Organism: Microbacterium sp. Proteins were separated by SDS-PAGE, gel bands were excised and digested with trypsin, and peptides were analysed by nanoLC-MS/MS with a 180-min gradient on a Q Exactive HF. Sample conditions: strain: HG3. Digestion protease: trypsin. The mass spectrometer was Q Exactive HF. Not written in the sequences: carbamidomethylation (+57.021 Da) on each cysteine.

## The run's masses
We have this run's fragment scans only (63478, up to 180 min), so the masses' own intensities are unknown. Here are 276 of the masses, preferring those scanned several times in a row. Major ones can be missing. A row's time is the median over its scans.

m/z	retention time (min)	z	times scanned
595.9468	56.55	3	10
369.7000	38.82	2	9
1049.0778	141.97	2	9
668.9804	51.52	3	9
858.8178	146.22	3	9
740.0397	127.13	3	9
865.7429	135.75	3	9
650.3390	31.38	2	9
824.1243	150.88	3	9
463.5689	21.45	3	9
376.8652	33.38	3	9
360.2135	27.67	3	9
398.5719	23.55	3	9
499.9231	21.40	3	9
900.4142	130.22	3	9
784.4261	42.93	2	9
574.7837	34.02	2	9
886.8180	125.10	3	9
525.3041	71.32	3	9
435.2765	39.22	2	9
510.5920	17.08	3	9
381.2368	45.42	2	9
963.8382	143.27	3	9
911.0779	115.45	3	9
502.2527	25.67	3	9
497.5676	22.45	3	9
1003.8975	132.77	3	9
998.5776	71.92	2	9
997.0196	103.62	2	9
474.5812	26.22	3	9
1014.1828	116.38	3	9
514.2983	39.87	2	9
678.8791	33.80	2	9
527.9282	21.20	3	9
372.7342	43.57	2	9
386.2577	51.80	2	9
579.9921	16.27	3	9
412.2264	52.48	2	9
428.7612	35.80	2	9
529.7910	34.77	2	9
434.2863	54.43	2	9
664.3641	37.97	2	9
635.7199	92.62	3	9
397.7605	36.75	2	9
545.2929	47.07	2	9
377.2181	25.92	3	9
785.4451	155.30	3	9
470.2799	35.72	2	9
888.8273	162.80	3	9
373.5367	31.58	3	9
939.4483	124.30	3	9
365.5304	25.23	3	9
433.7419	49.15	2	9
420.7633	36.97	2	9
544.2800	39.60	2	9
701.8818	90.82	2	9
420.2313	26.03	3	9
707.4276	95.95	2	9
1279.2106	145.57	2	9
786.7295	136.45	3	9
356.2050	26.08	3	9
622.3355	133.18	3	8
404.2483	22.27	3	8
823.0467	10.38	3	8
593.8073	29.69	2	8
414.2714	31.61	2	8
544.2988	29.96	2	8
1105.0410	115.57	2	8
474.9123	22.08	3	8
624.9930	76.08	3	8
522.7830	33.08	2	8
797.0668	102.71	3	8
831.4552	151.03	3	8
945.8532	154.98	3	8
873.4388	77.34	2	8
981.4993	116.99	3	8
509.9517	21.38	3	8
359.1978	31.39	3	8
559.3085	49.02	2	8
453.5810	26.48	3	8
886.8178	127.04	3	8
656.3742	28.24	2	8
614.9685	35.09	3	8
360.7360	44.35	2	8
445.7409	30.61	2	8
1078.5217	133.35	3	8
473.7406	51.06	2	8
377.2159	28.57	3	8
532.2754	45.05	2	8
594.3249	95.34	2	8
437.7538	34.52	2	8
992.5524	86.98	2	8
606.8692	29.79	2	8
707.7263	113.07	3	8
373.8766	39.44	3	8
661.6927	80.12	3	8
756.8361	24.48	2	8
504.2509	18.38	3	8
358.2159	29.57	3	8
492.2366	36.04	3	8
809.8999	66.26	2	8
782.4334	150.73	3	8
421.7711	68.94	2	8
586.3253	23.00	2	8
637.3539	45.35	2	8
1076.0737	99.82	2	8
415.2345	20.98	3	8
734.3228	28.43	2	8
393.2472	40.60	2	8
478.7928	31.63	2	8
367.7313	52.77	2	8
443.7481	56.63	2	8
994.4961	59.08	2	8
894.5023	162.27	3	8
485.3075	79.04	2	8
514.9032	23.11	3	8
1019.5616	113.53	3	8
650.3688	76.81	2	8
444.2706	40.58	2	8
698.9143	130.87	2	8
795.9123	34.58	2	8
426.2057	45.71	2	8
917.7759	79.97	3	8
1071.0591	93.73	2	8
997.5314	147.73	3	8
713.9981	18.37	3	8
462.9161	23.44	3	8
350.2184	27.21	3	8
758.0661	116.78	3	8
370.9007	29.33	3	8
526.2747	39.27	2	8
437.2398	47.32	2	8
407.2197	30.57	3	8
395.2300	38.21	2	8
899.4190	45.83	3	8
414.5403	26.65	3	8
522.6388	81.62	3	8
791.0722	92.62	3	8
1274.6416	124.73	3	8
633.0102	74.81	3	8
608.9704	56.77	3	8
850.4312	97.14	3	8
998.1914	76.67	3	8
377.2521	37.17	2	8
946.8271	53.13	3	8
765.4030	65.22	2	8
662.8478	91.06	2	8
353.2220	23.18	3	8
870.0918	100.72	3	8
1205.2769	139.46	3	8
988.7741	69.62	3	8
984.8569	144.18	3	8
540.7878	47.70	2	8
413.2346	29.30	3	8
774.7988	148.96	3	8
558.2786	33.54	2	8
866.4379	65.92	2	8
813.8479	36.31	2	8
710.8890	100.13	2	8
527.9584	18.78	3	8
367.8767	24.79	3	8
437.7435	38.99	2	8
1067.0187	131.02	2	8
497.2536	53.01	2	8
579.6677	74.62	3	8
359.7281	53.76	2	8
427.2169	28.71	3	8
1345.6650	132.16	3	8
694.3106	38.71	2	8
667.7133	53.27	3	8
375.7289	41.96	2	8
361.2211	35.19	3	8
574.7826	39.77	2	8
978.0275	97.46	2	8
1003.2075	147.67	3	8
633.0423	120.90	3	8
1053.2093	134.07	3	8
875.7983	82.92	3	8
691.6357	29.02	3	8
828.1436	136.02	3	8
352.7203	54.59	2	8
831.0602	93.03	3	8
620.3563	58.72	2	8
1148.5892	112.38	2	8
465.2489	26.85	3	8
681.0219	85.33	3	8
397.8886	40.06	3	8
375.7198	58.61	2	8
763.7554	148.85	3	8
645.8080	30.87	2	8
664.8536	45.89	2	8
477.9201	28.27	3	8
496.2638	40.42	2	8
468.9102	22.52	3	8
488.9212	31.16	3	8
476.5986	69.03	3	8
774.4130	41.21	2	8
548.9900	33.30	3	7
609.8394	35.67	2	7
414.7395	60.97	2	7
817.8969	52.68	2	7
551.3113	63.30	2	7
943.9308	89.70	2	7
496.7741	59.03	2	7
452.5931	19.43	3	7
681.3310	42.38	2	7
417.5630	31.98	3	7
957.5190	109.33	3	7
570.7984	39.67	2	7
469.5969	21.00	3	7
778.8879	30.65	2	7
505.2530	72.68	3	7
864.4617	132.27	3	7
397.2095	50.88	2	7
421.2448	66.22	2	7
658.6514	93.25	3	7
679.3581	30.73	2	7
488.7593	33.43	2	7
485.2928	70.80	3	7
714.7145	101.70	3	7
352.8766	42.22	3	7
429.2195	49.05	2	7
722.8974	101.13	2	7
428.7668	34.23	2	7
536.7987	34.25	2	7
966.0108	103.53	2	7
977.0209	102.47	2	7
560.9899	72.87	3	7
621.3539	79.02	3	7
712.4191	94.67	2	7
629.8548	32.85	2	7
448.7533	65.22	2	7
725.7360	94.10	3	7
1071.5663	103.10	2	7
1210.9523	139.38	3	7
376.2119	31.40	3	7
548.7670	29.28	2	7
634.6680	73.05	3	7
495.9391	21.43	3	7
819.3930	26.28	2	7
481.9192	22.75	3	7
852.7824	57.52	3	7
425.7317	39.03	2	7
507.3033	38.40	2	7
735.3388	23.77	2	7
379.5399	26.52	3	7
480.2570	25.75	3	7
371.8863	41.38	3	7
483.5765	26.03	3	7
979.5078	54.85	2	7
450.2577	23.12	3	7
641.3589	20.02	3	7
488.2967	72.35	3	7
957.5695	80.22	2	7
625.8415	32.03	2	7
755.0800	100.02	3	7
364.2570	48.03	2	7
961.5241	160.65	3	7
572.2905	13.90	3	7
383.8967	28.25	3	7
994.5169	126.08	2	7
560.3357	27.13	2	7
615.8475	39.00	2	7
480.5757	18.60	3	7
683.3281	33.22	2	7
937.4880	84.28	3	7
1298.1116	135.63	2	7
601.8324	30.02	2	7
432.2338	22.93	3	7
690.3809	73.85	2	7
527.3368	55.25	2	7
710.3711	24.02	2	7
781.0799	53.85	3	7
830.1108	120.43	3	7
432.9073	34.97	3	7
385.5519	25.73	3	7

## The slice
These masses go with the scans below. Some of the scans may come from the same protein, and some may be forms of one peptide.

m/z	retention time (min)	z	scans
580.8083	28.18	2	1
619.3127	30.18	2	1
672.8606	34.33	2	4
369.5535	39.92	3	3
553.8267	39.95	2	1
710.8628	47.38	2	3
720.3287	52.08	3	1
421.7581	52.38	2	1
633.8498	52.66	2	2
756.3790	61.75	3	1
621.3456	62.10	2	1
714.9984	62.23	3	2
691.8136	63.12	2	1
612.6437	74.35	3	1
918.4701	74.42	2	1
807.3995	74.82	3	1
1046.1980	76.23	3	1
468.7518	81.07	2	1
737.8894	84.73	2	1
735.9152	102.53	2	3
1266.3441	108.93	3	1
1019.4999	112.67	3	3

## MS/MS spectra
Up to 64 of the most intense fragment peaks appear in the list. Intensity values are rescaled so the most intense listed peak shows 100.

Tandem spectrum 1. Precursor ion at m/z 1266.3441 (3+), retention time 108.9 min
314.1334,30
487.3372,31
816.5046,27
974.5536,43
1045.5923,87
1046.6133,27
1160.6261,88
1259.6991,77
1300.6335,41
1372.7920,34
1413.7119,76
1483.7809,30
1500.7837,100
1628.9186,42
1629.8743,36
First choice: IANSQEKDATELISPESVAALQQLVDAGTLTDKLAR as its M+1 isotope (prob. 0.85)
Fragment annotation: SPE internal 314.1334, y4 487.3372, y7 816.5046, y9 974.5536, y10 1045.5923, y11 1160.6261, y12 1259.6991, b12 1300.6335, y13 1372.7920, b13 1413.7119, b14 1500.7837, y15 1628.9186

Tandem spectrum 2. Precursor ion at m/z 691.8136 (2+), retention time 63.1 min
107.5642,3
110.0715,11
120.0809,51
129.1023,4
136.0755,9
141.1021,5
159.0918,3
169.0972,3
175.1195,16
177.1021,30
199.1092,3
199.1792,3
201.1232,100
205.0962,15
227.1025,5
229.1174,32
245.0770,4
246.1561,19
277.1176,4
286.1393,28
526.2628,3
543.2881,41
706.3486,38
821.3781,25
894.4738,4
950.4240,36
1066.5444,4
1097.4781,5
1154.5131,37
First choice: DIGFEDYPAEAR (prob. 0.99)
Fragment annotation: Imm-F 120.0809, Imm-Y 136.0755, PA-CO internal 141.1021, PA internal 169.0972, y1 175.1195, GF-CO internal 177.1021, a2 201.1232, GF internal 205.0962, b2 229.1174, ED internal 245.0770, y2 246.1561, FE internal 277.1176, b3 286.1393, y5-NH3 526.2628, y5 543.2881, y6 706.3486, y7 821.3781, y8 950.4240, y9 1097.4781, y10 1154.5131

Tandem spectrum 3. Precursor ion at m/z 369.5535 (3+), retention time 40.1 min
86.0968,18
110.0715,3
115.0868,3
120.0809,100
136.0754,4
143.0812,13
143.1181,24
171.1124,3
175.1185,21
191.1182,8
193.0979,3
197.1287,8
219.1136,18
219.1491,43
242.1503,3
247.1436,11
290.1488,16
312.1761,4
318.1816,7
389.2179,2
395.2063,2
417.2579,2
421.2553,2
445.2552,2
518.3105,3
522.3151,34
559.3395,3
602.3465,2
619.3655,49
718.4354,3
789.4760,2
First choice: VFAAVPPLHR (prob. 0.99)
Fragment annotation: Imm-L/I 86.0968, Imm-H 110.0715, AA-CO internal 115.0868, Imm-F 120.0809, AA internal 143.0812, AV-CO internal 143.1181, AV internal 171.1124, y1 175.1185, FA-CO internal 191.1182, VP internal 197.1287, FA internal 219.1136, a2 219.1491, AAV internal 242.1503, b2 247.1436, FAA internal 290.1488, y2 312.1761, b3 318.1816, b4 389.2179, PPLH internal 445.2552, y4 522.3151, y5-NH3 602.3465, y5 619.3655, y6 718.4354, y7 789.4760

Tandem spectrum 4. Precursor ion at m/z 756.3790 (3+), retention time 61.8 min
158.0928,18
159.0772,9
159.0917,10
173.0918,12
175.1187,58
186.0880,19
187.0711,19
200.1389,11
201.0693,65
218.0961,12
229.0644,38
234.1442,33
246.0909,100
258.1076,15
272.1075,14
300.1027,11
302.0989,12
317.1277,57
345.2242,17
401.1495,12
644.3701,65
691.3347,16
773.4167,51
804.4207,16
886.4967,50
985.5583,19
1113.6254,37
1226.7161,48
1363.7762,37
First choice: MNAEYSAHHLQVLEGLEAVR (prob. 0.99)
Fragment annotation: y1-NH3 158.0928, SA internal 159.0772, y1 175.1187, NA internal 186.0880, EG internal 187.0711, a2 218.0961, b2-NH3 229.0644, b2 246.0909, b3-NH3 300.1027, b3 317.1277, y3 345.2242, y6 644.3701, y7 773.4167, y8 886.4967, y9 985.5583, y10 1113.6254, y11 1226.7161, y12 1363.7762

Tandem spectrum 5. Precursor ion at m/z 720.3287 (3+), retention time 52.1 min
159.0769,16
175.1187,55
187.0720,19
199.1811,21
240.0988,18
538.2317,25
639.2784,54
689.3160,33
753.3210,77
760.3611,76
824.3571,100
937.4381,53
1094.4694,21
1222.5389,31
First choice: YKGLGEMDAEQLANTTM[Oxidation]DR (prob. 0.90)
Fragment annotation: GE-CO internal 159.0769, y1 175.1187, GE internal 187.0720, y4 538.2317, y5 639.2784, y6-CH4SO 689.3160, y6 753.3210, y7-CH4SO 760.3611, y7 824.3571, y8 937.4381, b10 1094.4694, b11 1222.5389

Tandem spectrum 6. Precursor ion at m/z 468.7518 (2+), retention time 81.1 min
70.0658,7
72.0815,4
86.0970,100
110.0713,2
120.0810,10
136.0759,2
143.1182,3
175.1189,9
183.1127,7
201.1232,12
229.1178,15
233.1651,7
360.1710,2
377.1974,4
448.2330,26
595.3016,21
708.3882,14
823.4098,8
First choice: LDLFAMAR (prob. 0.99)
Fragment annotation: Imm-L/I 86.0970, Imm-F 120.0810, y1 175.1189, a2 201.1232, b2 229.1178, y3-NH3 360.1710, y3 377.1974, y4 448.2330, y5 595.3016, y6 708.3882, y7 823.4098

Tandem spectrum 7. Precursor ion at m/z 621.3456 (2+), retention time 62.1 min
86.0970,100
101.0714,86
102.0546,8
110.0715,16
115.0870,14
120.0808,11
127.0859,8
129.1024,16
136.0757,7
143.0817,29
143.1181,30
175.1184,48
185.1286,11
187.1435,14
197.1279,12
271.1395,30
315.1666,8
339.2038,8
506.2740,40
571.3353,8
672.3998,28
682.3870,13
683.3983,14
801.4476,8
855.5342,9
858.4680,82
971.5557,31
First choice: AAQLGEALELAR (prob. 0.99)
Fragment annotation: Imm-L/I 86.0970, Imm-Q 101.0714, Imm-E 102.0546, a2 115.0870, b2 143.0817, y1 175.1184, AL internal 185.1286, b3 271.1395, y6 672.3998, y7 801.4476, y8 858.4680, y9 971.5557

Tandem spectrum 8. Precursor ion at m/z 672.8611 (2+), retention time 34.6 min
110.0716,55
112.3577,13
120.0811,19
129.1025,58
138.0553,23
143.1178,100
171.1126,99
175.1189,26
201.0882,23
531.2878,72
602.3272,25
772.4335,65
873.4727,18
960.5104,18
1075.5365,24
First choice: AVVDSTGLAPTASR (prob. 0.99)
Fragment annotation: a2 143.1178, b2 171.1126, y1 175.1189, y5 531.2878, y6 602.3272, y8 772.4335, y9 873.4727, y10 960.5104, y11 1075.5365

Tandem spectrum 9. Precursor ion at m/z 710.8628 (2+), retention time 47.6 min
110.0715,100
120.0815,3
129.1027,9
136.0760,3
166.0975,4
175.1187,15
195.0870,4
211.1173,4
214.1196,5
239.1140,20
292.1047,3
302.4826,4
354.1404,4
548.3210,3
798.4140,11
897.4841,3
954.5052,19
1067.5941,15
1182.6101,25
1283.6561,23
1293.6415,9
First choice: THLDLM[Oxidation]LAYATR (prob. 0.75) or THDLLM[Oxidation]LAYATR (prob. 0.15)
These differ by one swap of neighbours.
Fragment annotation for the leading candidate: Imm-H 110.0715, Imm-Y 136.0760, y1 175.1187, a2 211.1173, b2 239.1140, y8 954.5052, y10 1182.6101

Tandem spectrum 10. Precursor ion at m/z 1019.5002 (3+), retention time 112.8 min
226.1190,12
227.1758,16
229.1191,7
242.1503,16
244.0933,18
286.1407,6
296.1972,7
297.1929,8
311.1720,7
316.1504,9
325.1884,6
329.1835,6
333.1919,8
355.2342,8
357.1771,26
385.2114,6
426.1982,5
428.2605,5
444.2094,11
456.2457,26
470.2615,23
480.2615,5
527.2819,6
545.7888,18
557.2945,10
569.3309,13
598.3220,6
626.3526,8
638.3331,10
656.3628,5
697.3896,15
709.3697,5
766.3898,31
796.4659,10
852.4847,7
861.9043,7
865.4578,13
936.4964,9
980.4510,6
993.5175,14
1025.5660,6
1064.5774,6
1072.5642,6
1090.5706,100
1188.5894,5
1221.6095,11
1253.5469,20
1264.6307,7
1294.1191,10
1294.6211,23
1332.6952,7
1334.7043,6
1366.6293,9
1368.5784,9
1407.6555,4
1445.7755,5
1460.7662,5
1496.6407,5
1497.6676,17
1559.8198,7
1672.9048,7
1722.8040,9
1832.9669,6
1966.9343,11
First choice: ILQDPDTTFRFDASDLMPGAVGAGTFWK (prob. 0.98)
Fragment annotation: PGA internal 226.1190, b2 227.1758, DL internal 229.1191, LQ internal 242.1503, QD internal 244.0933, SDL internal 316.1504, PGAV internal 325.1884, y2 333.1919, b3 355.2342, LQD internal 357.1771, b4 470.2615, y3 480.2615, y11^2 545.7888, y5 638.3331, y6 709.3697, y7 766.3898, b15^2 861.9043, y8 865.4578, y9 936.4964, y10 993.5175, y11-H2O 1072.5642, y11 1090.5706, y12 1221.6095, y24^2 1294.1191, y24^2 M+1 1294.6211, y13 1334.7043, b15 1722.8040, b17 1966.9343
Probable co-eluting peptide: AVVDAIGAVQTGPGDRPVEPVVLQSIDIVAA (3+), giving b4 385.2114, b5 456.2457, b6 569.3309, b7 626.3526, b8 697.3896, b11 1025.5660

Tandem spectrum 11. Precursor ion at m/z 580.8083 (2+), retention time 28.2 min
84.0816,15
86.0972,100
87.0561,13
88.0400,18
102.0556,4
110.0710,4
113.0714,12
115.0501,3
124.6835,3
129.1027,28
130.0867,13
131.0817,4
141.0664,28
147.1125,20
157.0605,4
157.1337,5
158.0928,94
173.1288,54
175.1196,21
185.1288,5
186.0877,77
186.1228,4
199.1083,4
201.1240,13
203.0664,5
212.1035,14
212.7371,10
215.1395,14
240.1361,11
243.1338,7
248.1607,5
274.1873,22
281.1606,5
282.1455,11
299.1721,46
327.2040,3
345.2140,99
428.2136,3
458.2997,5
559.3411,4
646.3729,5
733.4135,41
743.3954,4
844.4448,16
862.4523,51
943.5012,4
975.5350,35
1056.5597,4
First choice: NALESSTLPTK (prob. 0.90)
Fragment annotation: Imm-K-NH3 84.0816, Imm-L/I 86.0972, a1 87.0561, Imm-E 102.0556, y1-H2O 129.1027, y1-NH3 130.0867, y1 147.1125, AL-CO internal 157.1337, a2 158.0928, AL internal 185.1288, b2 186.0877, PT internal 199.1083, TL internal 215.1395, LE internal 243.1338, y2 248.1607, b3-H2O 281.1606, b3-NH3 282.1455, b3 299.1721, y3-H2O 327.2040, y3 345.2140, b4 428.2136, y4 458.2997, y5 559.3411, y6 646.3729, y7 733.4135, y8-H2O 844.4448, y8 862.4523, y9 975.5350

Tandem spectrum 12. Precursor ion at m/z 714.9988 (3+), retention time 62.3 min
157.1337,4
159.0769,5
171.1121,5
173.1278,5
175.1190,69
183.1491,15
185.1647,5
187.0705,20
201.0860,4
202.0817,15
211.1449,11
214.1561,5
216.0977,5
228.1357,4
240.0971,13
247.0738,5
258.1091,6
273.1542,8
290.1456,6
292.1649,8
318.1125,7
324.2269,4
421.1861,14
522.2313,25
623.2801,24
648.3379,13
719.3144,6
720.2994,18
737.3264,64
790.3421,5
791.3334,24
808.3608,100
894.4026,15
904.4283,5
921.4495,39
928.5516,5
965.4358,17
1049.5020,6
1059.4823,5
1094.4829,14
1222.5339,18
Against scan 5, the neutral mass is about 15.99 Da lighter. Recurring here: scan 5's b10, b11 and y1. Moved by the same mass: scan 5's y4 to 522.2313, y5 to 623.2801, y6 to 737.3264, y7 to 808.3608, y8 to 921.4495.
First choice: YKGLGEMDAEQLANTTMDR (prob. 0.99)
Fragment annotation: GE-CO internal 159.0769, GL internal 171.1121, y1 175.1190, GE internal 187.0705, AE internal 201.0860, NT internal 216.0977, GLG internal 228.1357, EQ-H2O internal 240.0971, MD internal 247.0738, EQ internal 258.1091, y2 290.1456, b2 292.1649, GEM internal 318.1125, y3 421.1861, y4 522.2313, y5 623.2801, b6 648.3379, y6-H2O 719.3144, y6-NH3 720.2994, y6 737.3264, y7-H2O 790.3421, y7-NH3 791.3334, y7 808.3608, b8 894.4026, y8 921.4495, b9 965.4358, y9 1049.5020, b10 1094.4829, b11 1222.5339

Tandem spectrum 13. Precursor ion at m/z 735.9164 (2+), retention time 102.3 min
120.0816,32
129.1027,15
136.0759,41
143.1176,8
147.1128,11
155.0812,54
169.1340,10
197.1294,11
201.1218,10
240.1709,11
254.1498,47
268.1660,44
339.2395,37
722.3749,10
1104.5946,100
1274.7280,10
First choice: VPGLPTAIADEFLK (prob. 0.90)
Fragment annotation: Imm-F 120.0816, y1-H2O 129.1027, y1 147.1128, PG internal 155.0812, a2 169.1340, b2 197.1294, b3 254.1498, PGL internal 268.1660, y6 722.3749, y10 1104.5946

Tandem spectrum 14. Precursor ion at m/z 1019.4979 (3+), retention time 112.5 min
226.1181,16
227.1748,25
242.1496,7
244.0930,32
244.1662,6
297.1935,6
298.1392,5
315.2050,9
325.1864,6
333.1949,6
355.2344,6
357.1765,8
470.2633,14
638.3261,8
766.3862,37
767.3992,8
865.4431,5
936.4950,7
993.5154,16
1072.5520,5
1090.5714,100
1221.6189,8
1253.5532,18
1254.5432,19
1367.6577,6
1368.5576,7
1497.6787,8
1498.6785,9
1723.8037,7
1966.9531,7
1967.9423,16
Same precursor as scan 10 and at about the same time. Shared peaks include scan 10's y2, y5, y7, y8, y9, y10, y11 and y12.
First choice: ILQDPDTTFRFDASDLMPGAVGAGTFWK (prob. 0.90)
Fragment annotation: PGA internal 226.1181, b2 227.1748, LQ internal 242.1496, QD internal 244.0930, PGAV internal 325.1864, y2 333.1949, b3 355.2344, LQD internal 357.1765, b4 470.2633, y5 638.3261, y7 766.3862, y8 865.4431, y9 936.4950, y10 993.5154, y11-H2O 1072.5520, y11 1090.5714, y12 1221.6189, b17 1966.9531

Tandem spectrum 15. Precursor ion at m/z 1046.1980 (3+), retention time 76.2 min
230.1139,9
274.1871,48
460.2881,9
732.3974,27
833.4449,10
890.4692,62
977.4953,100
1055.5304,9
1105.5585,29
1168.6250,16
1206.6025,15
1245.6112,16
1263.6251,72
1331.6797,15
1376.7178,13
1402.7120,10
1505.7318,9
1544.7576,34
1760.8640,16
First choice: VLSSTSTEHILYASAAELGTQSGTSNASVVR (prob. 0.99)
Fragment annotation: TQ internal 230.1139, y2 274.1871, y4 460.2881, y7 732.3974, y8 833.4449, y9 890.4692, y10 977.4953, b10 1055.5304, y11 1105.5585, b11 1168.6250, y12 1206.6025, y13-H2O 1245.6112, y13 1263.6251, b12 1331.6797, y14 1376.7178, b13 1402.7120, y15 1505.7318, b17 1760.8640

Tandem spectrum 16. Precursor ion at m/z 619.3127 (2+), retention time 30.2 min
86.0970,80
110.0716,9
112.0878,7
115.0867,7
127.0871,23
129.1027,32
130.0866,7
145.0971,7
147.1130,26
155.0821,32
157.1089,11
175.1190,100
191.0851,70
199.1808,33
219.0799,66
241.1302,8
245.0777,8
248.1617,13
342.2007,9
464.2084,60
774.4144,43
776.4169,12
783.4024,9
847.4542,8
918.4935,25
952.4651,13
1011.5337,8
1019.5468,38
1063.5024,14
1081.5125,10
First choice: REFIIDSSDR (prob. 0.90)
Fragment annotation: Imm-L/I 86.0970, Imm-R-NH3 112.0878, y1-H2O 157.1089, y1 175.1190, IID internal 342.2007, y4 464.2084, b6 774.4144, y8 952.4651, b9 1063.5024, y9 1081.5125

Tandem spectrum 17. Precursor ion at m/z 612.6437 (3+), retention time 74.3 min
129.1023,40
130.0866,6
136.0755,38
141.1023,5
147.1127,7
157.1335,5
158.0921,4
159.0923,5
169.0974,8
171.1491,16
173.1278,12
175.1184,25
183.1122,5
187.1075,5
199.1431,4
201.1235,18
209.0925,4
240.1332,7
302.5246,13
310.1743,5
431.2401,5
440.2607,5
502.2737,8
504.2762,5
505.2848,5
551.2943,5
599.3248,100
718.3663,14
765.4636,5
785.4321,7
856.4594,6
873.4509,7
First choice: MSALLDSYVASVPAQQR (prob. 0.90)
Fragment annotation: Imm-Y 136.0755, PA-CO internal 141.1023, y1-NH3 158.0921, PA internal 169.0974, y1 175.1184, SV internal 187.1075, y3 431.2401, y4 502.2737, y10-NH3^2 551.2943, y5 599.3248, y7 785.4321, y8 856.4594

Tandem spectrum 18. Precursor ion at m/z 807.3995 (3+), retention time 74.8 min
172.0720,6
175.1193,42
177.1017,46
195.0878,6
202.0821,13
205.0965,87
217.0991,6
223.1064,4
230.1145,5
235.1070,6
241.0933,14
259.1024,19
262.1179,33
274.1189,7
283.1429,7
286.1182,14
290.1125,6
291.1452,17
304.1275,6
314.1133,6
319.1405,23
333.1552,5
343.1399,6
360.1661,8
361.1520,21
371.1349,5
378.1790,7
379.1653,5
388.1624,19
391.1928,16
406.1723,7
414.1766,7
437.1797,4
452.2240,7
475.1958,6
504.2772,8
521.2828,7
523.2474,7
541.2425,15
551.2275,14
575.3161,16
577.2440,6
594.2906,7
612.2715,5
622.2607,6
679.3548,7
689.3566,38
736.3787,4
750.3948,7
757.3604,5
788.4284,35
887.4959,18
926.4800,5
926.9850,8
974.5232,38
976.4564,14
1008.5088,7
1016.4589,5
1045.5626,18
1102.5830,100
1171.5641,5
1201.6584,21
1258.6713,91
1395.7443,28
First choice: FGGGSYAASGGLHGVGASVVNALSER (prob. 0.90)
Fragment annotation: GGG internal 172.0720, y1 175.1193, a2 177.1017, HG internal 195.0878, GGS internal 202.0821, b2 205.0965, AAS internal 230.1145, YA internal 235.1070, GGGS internal 259.1024, b3 262.1179, a4 291.1452, b4 319.1405, a5 378.1790, b5-H2O 388.1624, y3 391.1928, b5 406.1723, y4 504.2772, b6-H2O 551.2275, y5 575.3161, b7-H2O 622.2607, y6 689.3566, y7 788.4284, y8 887.4959, y20^2 926.4800, y20^2 M+1 926.9850, y9 974.5232, y10 1045.5626, y11 1102.5830, y12 1201.6584, y13 1258.6713, y14 1395.7443

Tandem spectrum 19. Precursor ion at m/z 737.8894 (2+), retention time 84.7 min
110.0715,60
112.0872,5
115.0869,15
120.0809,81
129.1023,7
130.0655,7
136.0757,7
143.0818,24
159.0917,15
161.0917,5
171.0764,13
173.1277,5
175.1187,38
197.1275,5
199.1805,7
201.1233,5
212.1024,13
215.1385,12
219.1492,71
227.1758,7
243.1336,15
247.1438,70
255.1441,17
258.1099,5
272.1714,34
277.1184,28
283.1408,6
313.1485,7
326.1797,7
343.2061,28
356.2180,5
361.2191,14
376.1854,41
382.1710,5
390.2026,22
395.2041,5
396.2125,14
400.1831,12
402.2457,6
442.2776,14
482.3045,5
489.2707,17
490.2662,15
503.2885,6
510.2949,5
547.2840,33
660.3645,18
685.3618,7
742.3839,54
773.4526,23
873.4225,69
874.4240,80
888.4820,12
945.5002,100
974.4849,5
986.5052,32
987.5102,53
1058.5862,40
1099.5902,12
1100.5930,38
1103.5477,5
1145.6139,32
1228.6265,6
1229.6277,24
First choice: VFELLMGNEVAPR (prob. 0.99)
Fragment annotation: Imm-R-NH3 112.0872, Imm-F 120.0809, y1 175.1187, LL-CO internal 199.1805, EL-CO internal 215.1385, a2 219.1492, LL internal 227.1758, EL internal 243.1336, b2 247.1438, y2-NH3 255.1441, y2 272.1714, FE internal 277.1184, y3-NH3 326.1797, y3 343.2061, ELL internal 356.2180, b3 376.1854, FEL internal 390.2026, GNEV internal 400.1831, y4 442.2776, b4 489.2707, FELL internal 503.2885, y6 685.3618, y7 742.3839, y8 873.4225, y9 986.5052, y10 1099.5902, y11 1228.6265
Probable co-eluting peptide: AASTSIGDLLGEVSR (2+), giving b2 143.0818, y3 361.2191, y5 547.2840, y6 660.3645, y7 773.4526, y8 888.4820, y9 945.5002, y10 1058.5862, y11 1145.6139

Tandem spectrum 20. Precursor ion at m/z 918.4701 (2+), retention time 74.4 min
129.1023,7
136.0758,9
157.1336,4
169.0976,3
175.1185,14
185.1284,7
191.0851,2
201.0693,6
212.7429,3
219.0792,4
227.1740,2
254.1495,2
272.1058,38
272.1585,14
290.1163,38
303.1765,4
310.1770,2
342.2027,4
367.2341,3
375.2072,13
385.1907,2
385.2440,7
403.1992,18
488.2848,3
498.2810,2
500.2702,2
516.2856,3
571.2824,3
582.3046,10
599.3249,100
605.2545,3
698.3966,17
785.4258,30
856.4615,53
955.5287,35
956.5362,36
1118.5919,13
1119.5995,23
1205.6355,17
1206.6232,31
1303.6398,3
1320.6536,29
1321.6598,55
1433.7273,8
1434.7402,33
Same neutral mass as scan 17, at another charge and at about the same time. Recurring here: that scan's y1, y5, y7 and y8.
First choice: MSALLDSYVASVPAQQR (prob. 0.99)
Fragment annotation: Imm-Y 136.0758, AL-CO internal 157.1336, PA internal 169.0976, y1 175.1185, AL internal 185.1284, a2 191.0851, b2-H2O 201.0693, b2 219.0792, LL internal 227.1740, SAL-H2O internal 254.1495, b3-H2O 272.1058, SAL internal 272.1585, b3 290.1163, y2 303.1765, LLD internal 342.2027, a4 375.2072, b4-H2O 385.1907, SALL internal 385.2440, b4 403.1992, b5 516.2856, y5 599.3249, y6 698.3966, y7 785.4258, y8 856.4615, y9 955.5287, y9 M+1 956.5362, y10 1118.5919, y11 1205.6355, y12 1320.6536, y13 1433.7273

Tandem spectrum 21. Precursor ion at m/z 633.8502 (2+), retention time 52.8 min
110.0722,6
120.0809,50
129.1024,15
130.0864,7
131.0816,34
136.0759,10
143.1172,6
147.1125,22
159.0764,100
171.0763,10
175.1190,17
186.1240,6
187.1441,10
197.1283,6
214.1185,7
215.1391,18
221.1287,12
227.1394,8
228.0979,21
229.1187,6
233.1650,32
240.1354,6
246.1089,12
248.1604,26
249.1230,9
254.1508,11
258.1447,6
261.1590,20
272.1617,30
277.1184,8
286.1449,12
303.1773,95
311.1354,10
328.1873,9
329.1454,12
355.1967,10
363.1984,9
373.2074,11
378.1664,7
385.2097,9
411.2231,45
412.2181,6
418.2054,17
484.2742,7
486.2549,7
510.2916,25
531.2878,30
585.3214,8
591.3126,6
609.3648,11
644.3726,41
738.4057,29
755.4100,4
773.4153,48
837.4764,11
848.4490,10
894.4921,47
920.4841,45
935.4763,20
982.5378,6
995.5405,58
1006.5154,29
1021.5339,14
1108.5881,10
First choice: TGLTGVEVVYTK (prob. 0.99)
Fragment annotation: y1-H2O 129.1024, y1-NH3 130.0864, a2 131.0816, Imm-Y 136.0759, y1 147.1125, b2 159.0764, TGV-H2O internal 240.1354, y2 248.1604, b3-H2O 254.1508, TGV internal 258.1447, b3 272.1617, VEV internal 328.1873, b4-H2O 355.1967, b4 373.2074, GVEV internal 385.2097, y3 411.2231, b5-H2O 412.2181, y4 510.2916, y5 609.3648, y6 738.4057, y7 837.4764, y8 894.4921, y9 995.5405
Probable co-eluting peptide: TGSTFEIIDQR (2+), giving y1 175.1190, b3 246.1089, y2 303.1773, y3 418.2054, y4 531.2878, y5 644.3726, y6 773.4153, y7 920.4841, y8 1021.5339

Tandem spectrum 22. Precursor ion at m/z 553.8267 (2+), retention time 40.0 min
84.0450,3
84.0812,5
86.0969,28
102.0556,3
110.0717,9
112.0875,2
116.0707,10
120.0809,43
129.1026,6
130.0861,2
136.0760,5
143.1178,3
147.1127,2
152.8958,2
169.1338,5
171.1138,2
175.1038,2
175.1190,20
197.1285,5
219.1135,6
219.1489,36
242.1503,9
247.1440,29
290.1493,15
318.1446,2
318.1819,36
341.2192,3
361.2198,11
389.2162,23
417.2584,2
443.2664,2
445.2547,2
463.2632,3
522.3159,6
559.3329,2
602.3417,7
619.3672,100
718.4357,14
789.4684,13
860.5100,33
The same neutral mass as scan 3, in a different charge state and at about the same time. Shared peaks include that scan's b2, b3, b4, y1, y4, y5, y6 and y7.
First choice: VFAAVPPLHR (prob. 0.99)
Fragment annotation: Imm-L/I 86.0969, Imm-H 110.0717, Imm-R-NH3 112.0875, Imm-F 120.0809, AV-CO internal 143.1178, VP-CO internal 169.1338, AV internal 171.1138, y1 175.1190, VP internal 197.1285, FA internal 219.1135, a2 219.1489, AAV internal 242.1503, b2 247.1440, FAA internal 290.1493, b3 318.1819, b4 389.2162, PPLH internal 445.2547, y4 522.3159, y5-NH3 602.3417, y5 619.3672, y6 718.4357, y7 789.4684, y8 860.5100

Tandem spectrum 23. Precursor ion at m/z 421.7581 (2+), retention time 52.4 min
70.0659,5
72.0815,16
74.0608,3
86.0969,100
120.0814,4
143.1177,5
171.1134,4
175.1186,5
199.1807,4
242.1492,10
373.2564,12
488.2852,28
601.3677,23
First choice: AGLIDVVR (prob. 0.70) or GAILDVVR (prob. 0.10)
Another sequence also explains some of the peaks.
Fragment annotation for the leading candidate: Imm-V 72.0815, Imm-L/I 86.0969, GL-CO internal 143.1177, GL internal 171.1134, y1 175.1186, b3 242.1492, y3 373.2564, y4 488.2852, y5 601.3677

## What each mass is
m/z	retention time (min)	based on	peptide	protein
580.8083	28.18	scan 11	NALESSTLPTK	DNA topoisomerase (ATP-hydrolyzing) (A0A4Y4BAE8)
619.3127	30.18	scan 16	REFIIDSSDR	DNA topoisomerase (ATP-hydrolyzing) (A0A4Y4BAE8)
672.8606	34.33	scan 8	AVVDSTGLAPTASR	-
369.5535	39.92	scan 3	VFAAVPPLHR	DNA topoisomerase (ATP-hydrolyzing) (A0A4Y4BAE8)
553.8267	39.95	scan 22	VFAAVPPLHR	DNA topoisomerase (ATP-hydrolyzing) (A0A4Y4BAE8)
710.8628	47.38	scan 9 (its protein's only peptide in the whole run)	THLDLM[Oxidation]LAYATR (uncertain)	DUF559 domain-containing protein (A0A2T7WLU2), if the peptide is right (rests on one peptide)
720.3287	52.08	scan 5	YKGLGEMDAEQLANTTM[Oxidation]DR	DNA topoisomerase (ATP-hydrolyzing) (A0A4Y4BAE8)
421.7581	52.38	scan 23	AGLIDVVR (uncertain)	-
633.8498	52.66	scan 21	TGLTGVEVVYTK	DNA topoisomerase (ATP-hydrolyzing) (A0A4Y4BAE8)
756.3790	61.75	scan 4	MNAEYSAHHLQVLEGLEAVR	DNA topoisomerase (ATP-hydrolyzing) (A0A4Y4BAE8)
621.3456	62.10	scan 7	AAQLGEALELAR	-
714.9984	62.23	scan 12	YKGLGEMDAEQLANTTMDR	DNA topoisomerase (ATP-hydrolyzing) (A0A4Y4BAE8)
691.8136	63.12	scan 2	DIGFEDYPAEAR	Sugar ABC transporter substrate-binding protein (A0AAJ5VBV9)
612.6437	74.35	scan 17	MSALLDSYVASVPAQQR	-
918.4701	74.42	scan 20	MSALLDSYVASVPAQQR	-
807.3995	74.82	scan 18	FGGGSYAASGGLHGVGASVVNALSER	DNA topoisomerase (ATP-hydrolyzing) (A0A4Y4BAE8)
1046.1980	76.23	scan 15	VLSSTSTEHILYASAAELGTQSGTSNASVVR	-
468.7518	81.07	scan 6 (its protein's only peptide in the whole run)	LDLFAMAR	cutC (rests on one peptide)
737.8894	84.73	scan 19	VFELLMGNEVAPR	DNA topoisomerase (ATP-hydrolyzing) (A0A4Y4BAE8)
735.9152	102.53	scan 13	VPGLPTAIADEFLK	Sugar ABC transporter substrate-binding protein (A0AAJ5VBV9)
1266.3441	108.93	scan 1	IANSQEKDATELISPESVAALQQLVDAGTLTDKLAR as its M+1 isotope	-
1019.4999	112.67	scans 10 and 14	ILQDPDTTFRFDASDLMPGAVGAGTFWK	-

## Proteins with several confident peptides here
- Scans 2 and 13: 2 peptides of Sugar ABC transporter substrate-binding protein (PWF71_01650, A0AAJ5VBV9, Microbacterium maritypicum). These scans cover residues 388-413 of its 437 residues.
- Scans 3, 4, 5, 11, 12, 16, 18, 19, 21 and 22: 8 peptides of DNA topoisomerase (ATP-hydrolyzing) (MLI01_19720, A0A4Y4BAE8, Microbacterium maritypicum). These scans cover residues 1-20, 85-96, 103-128, 457-467, 587-596, 639-657 and 676-698 of its 706 residues.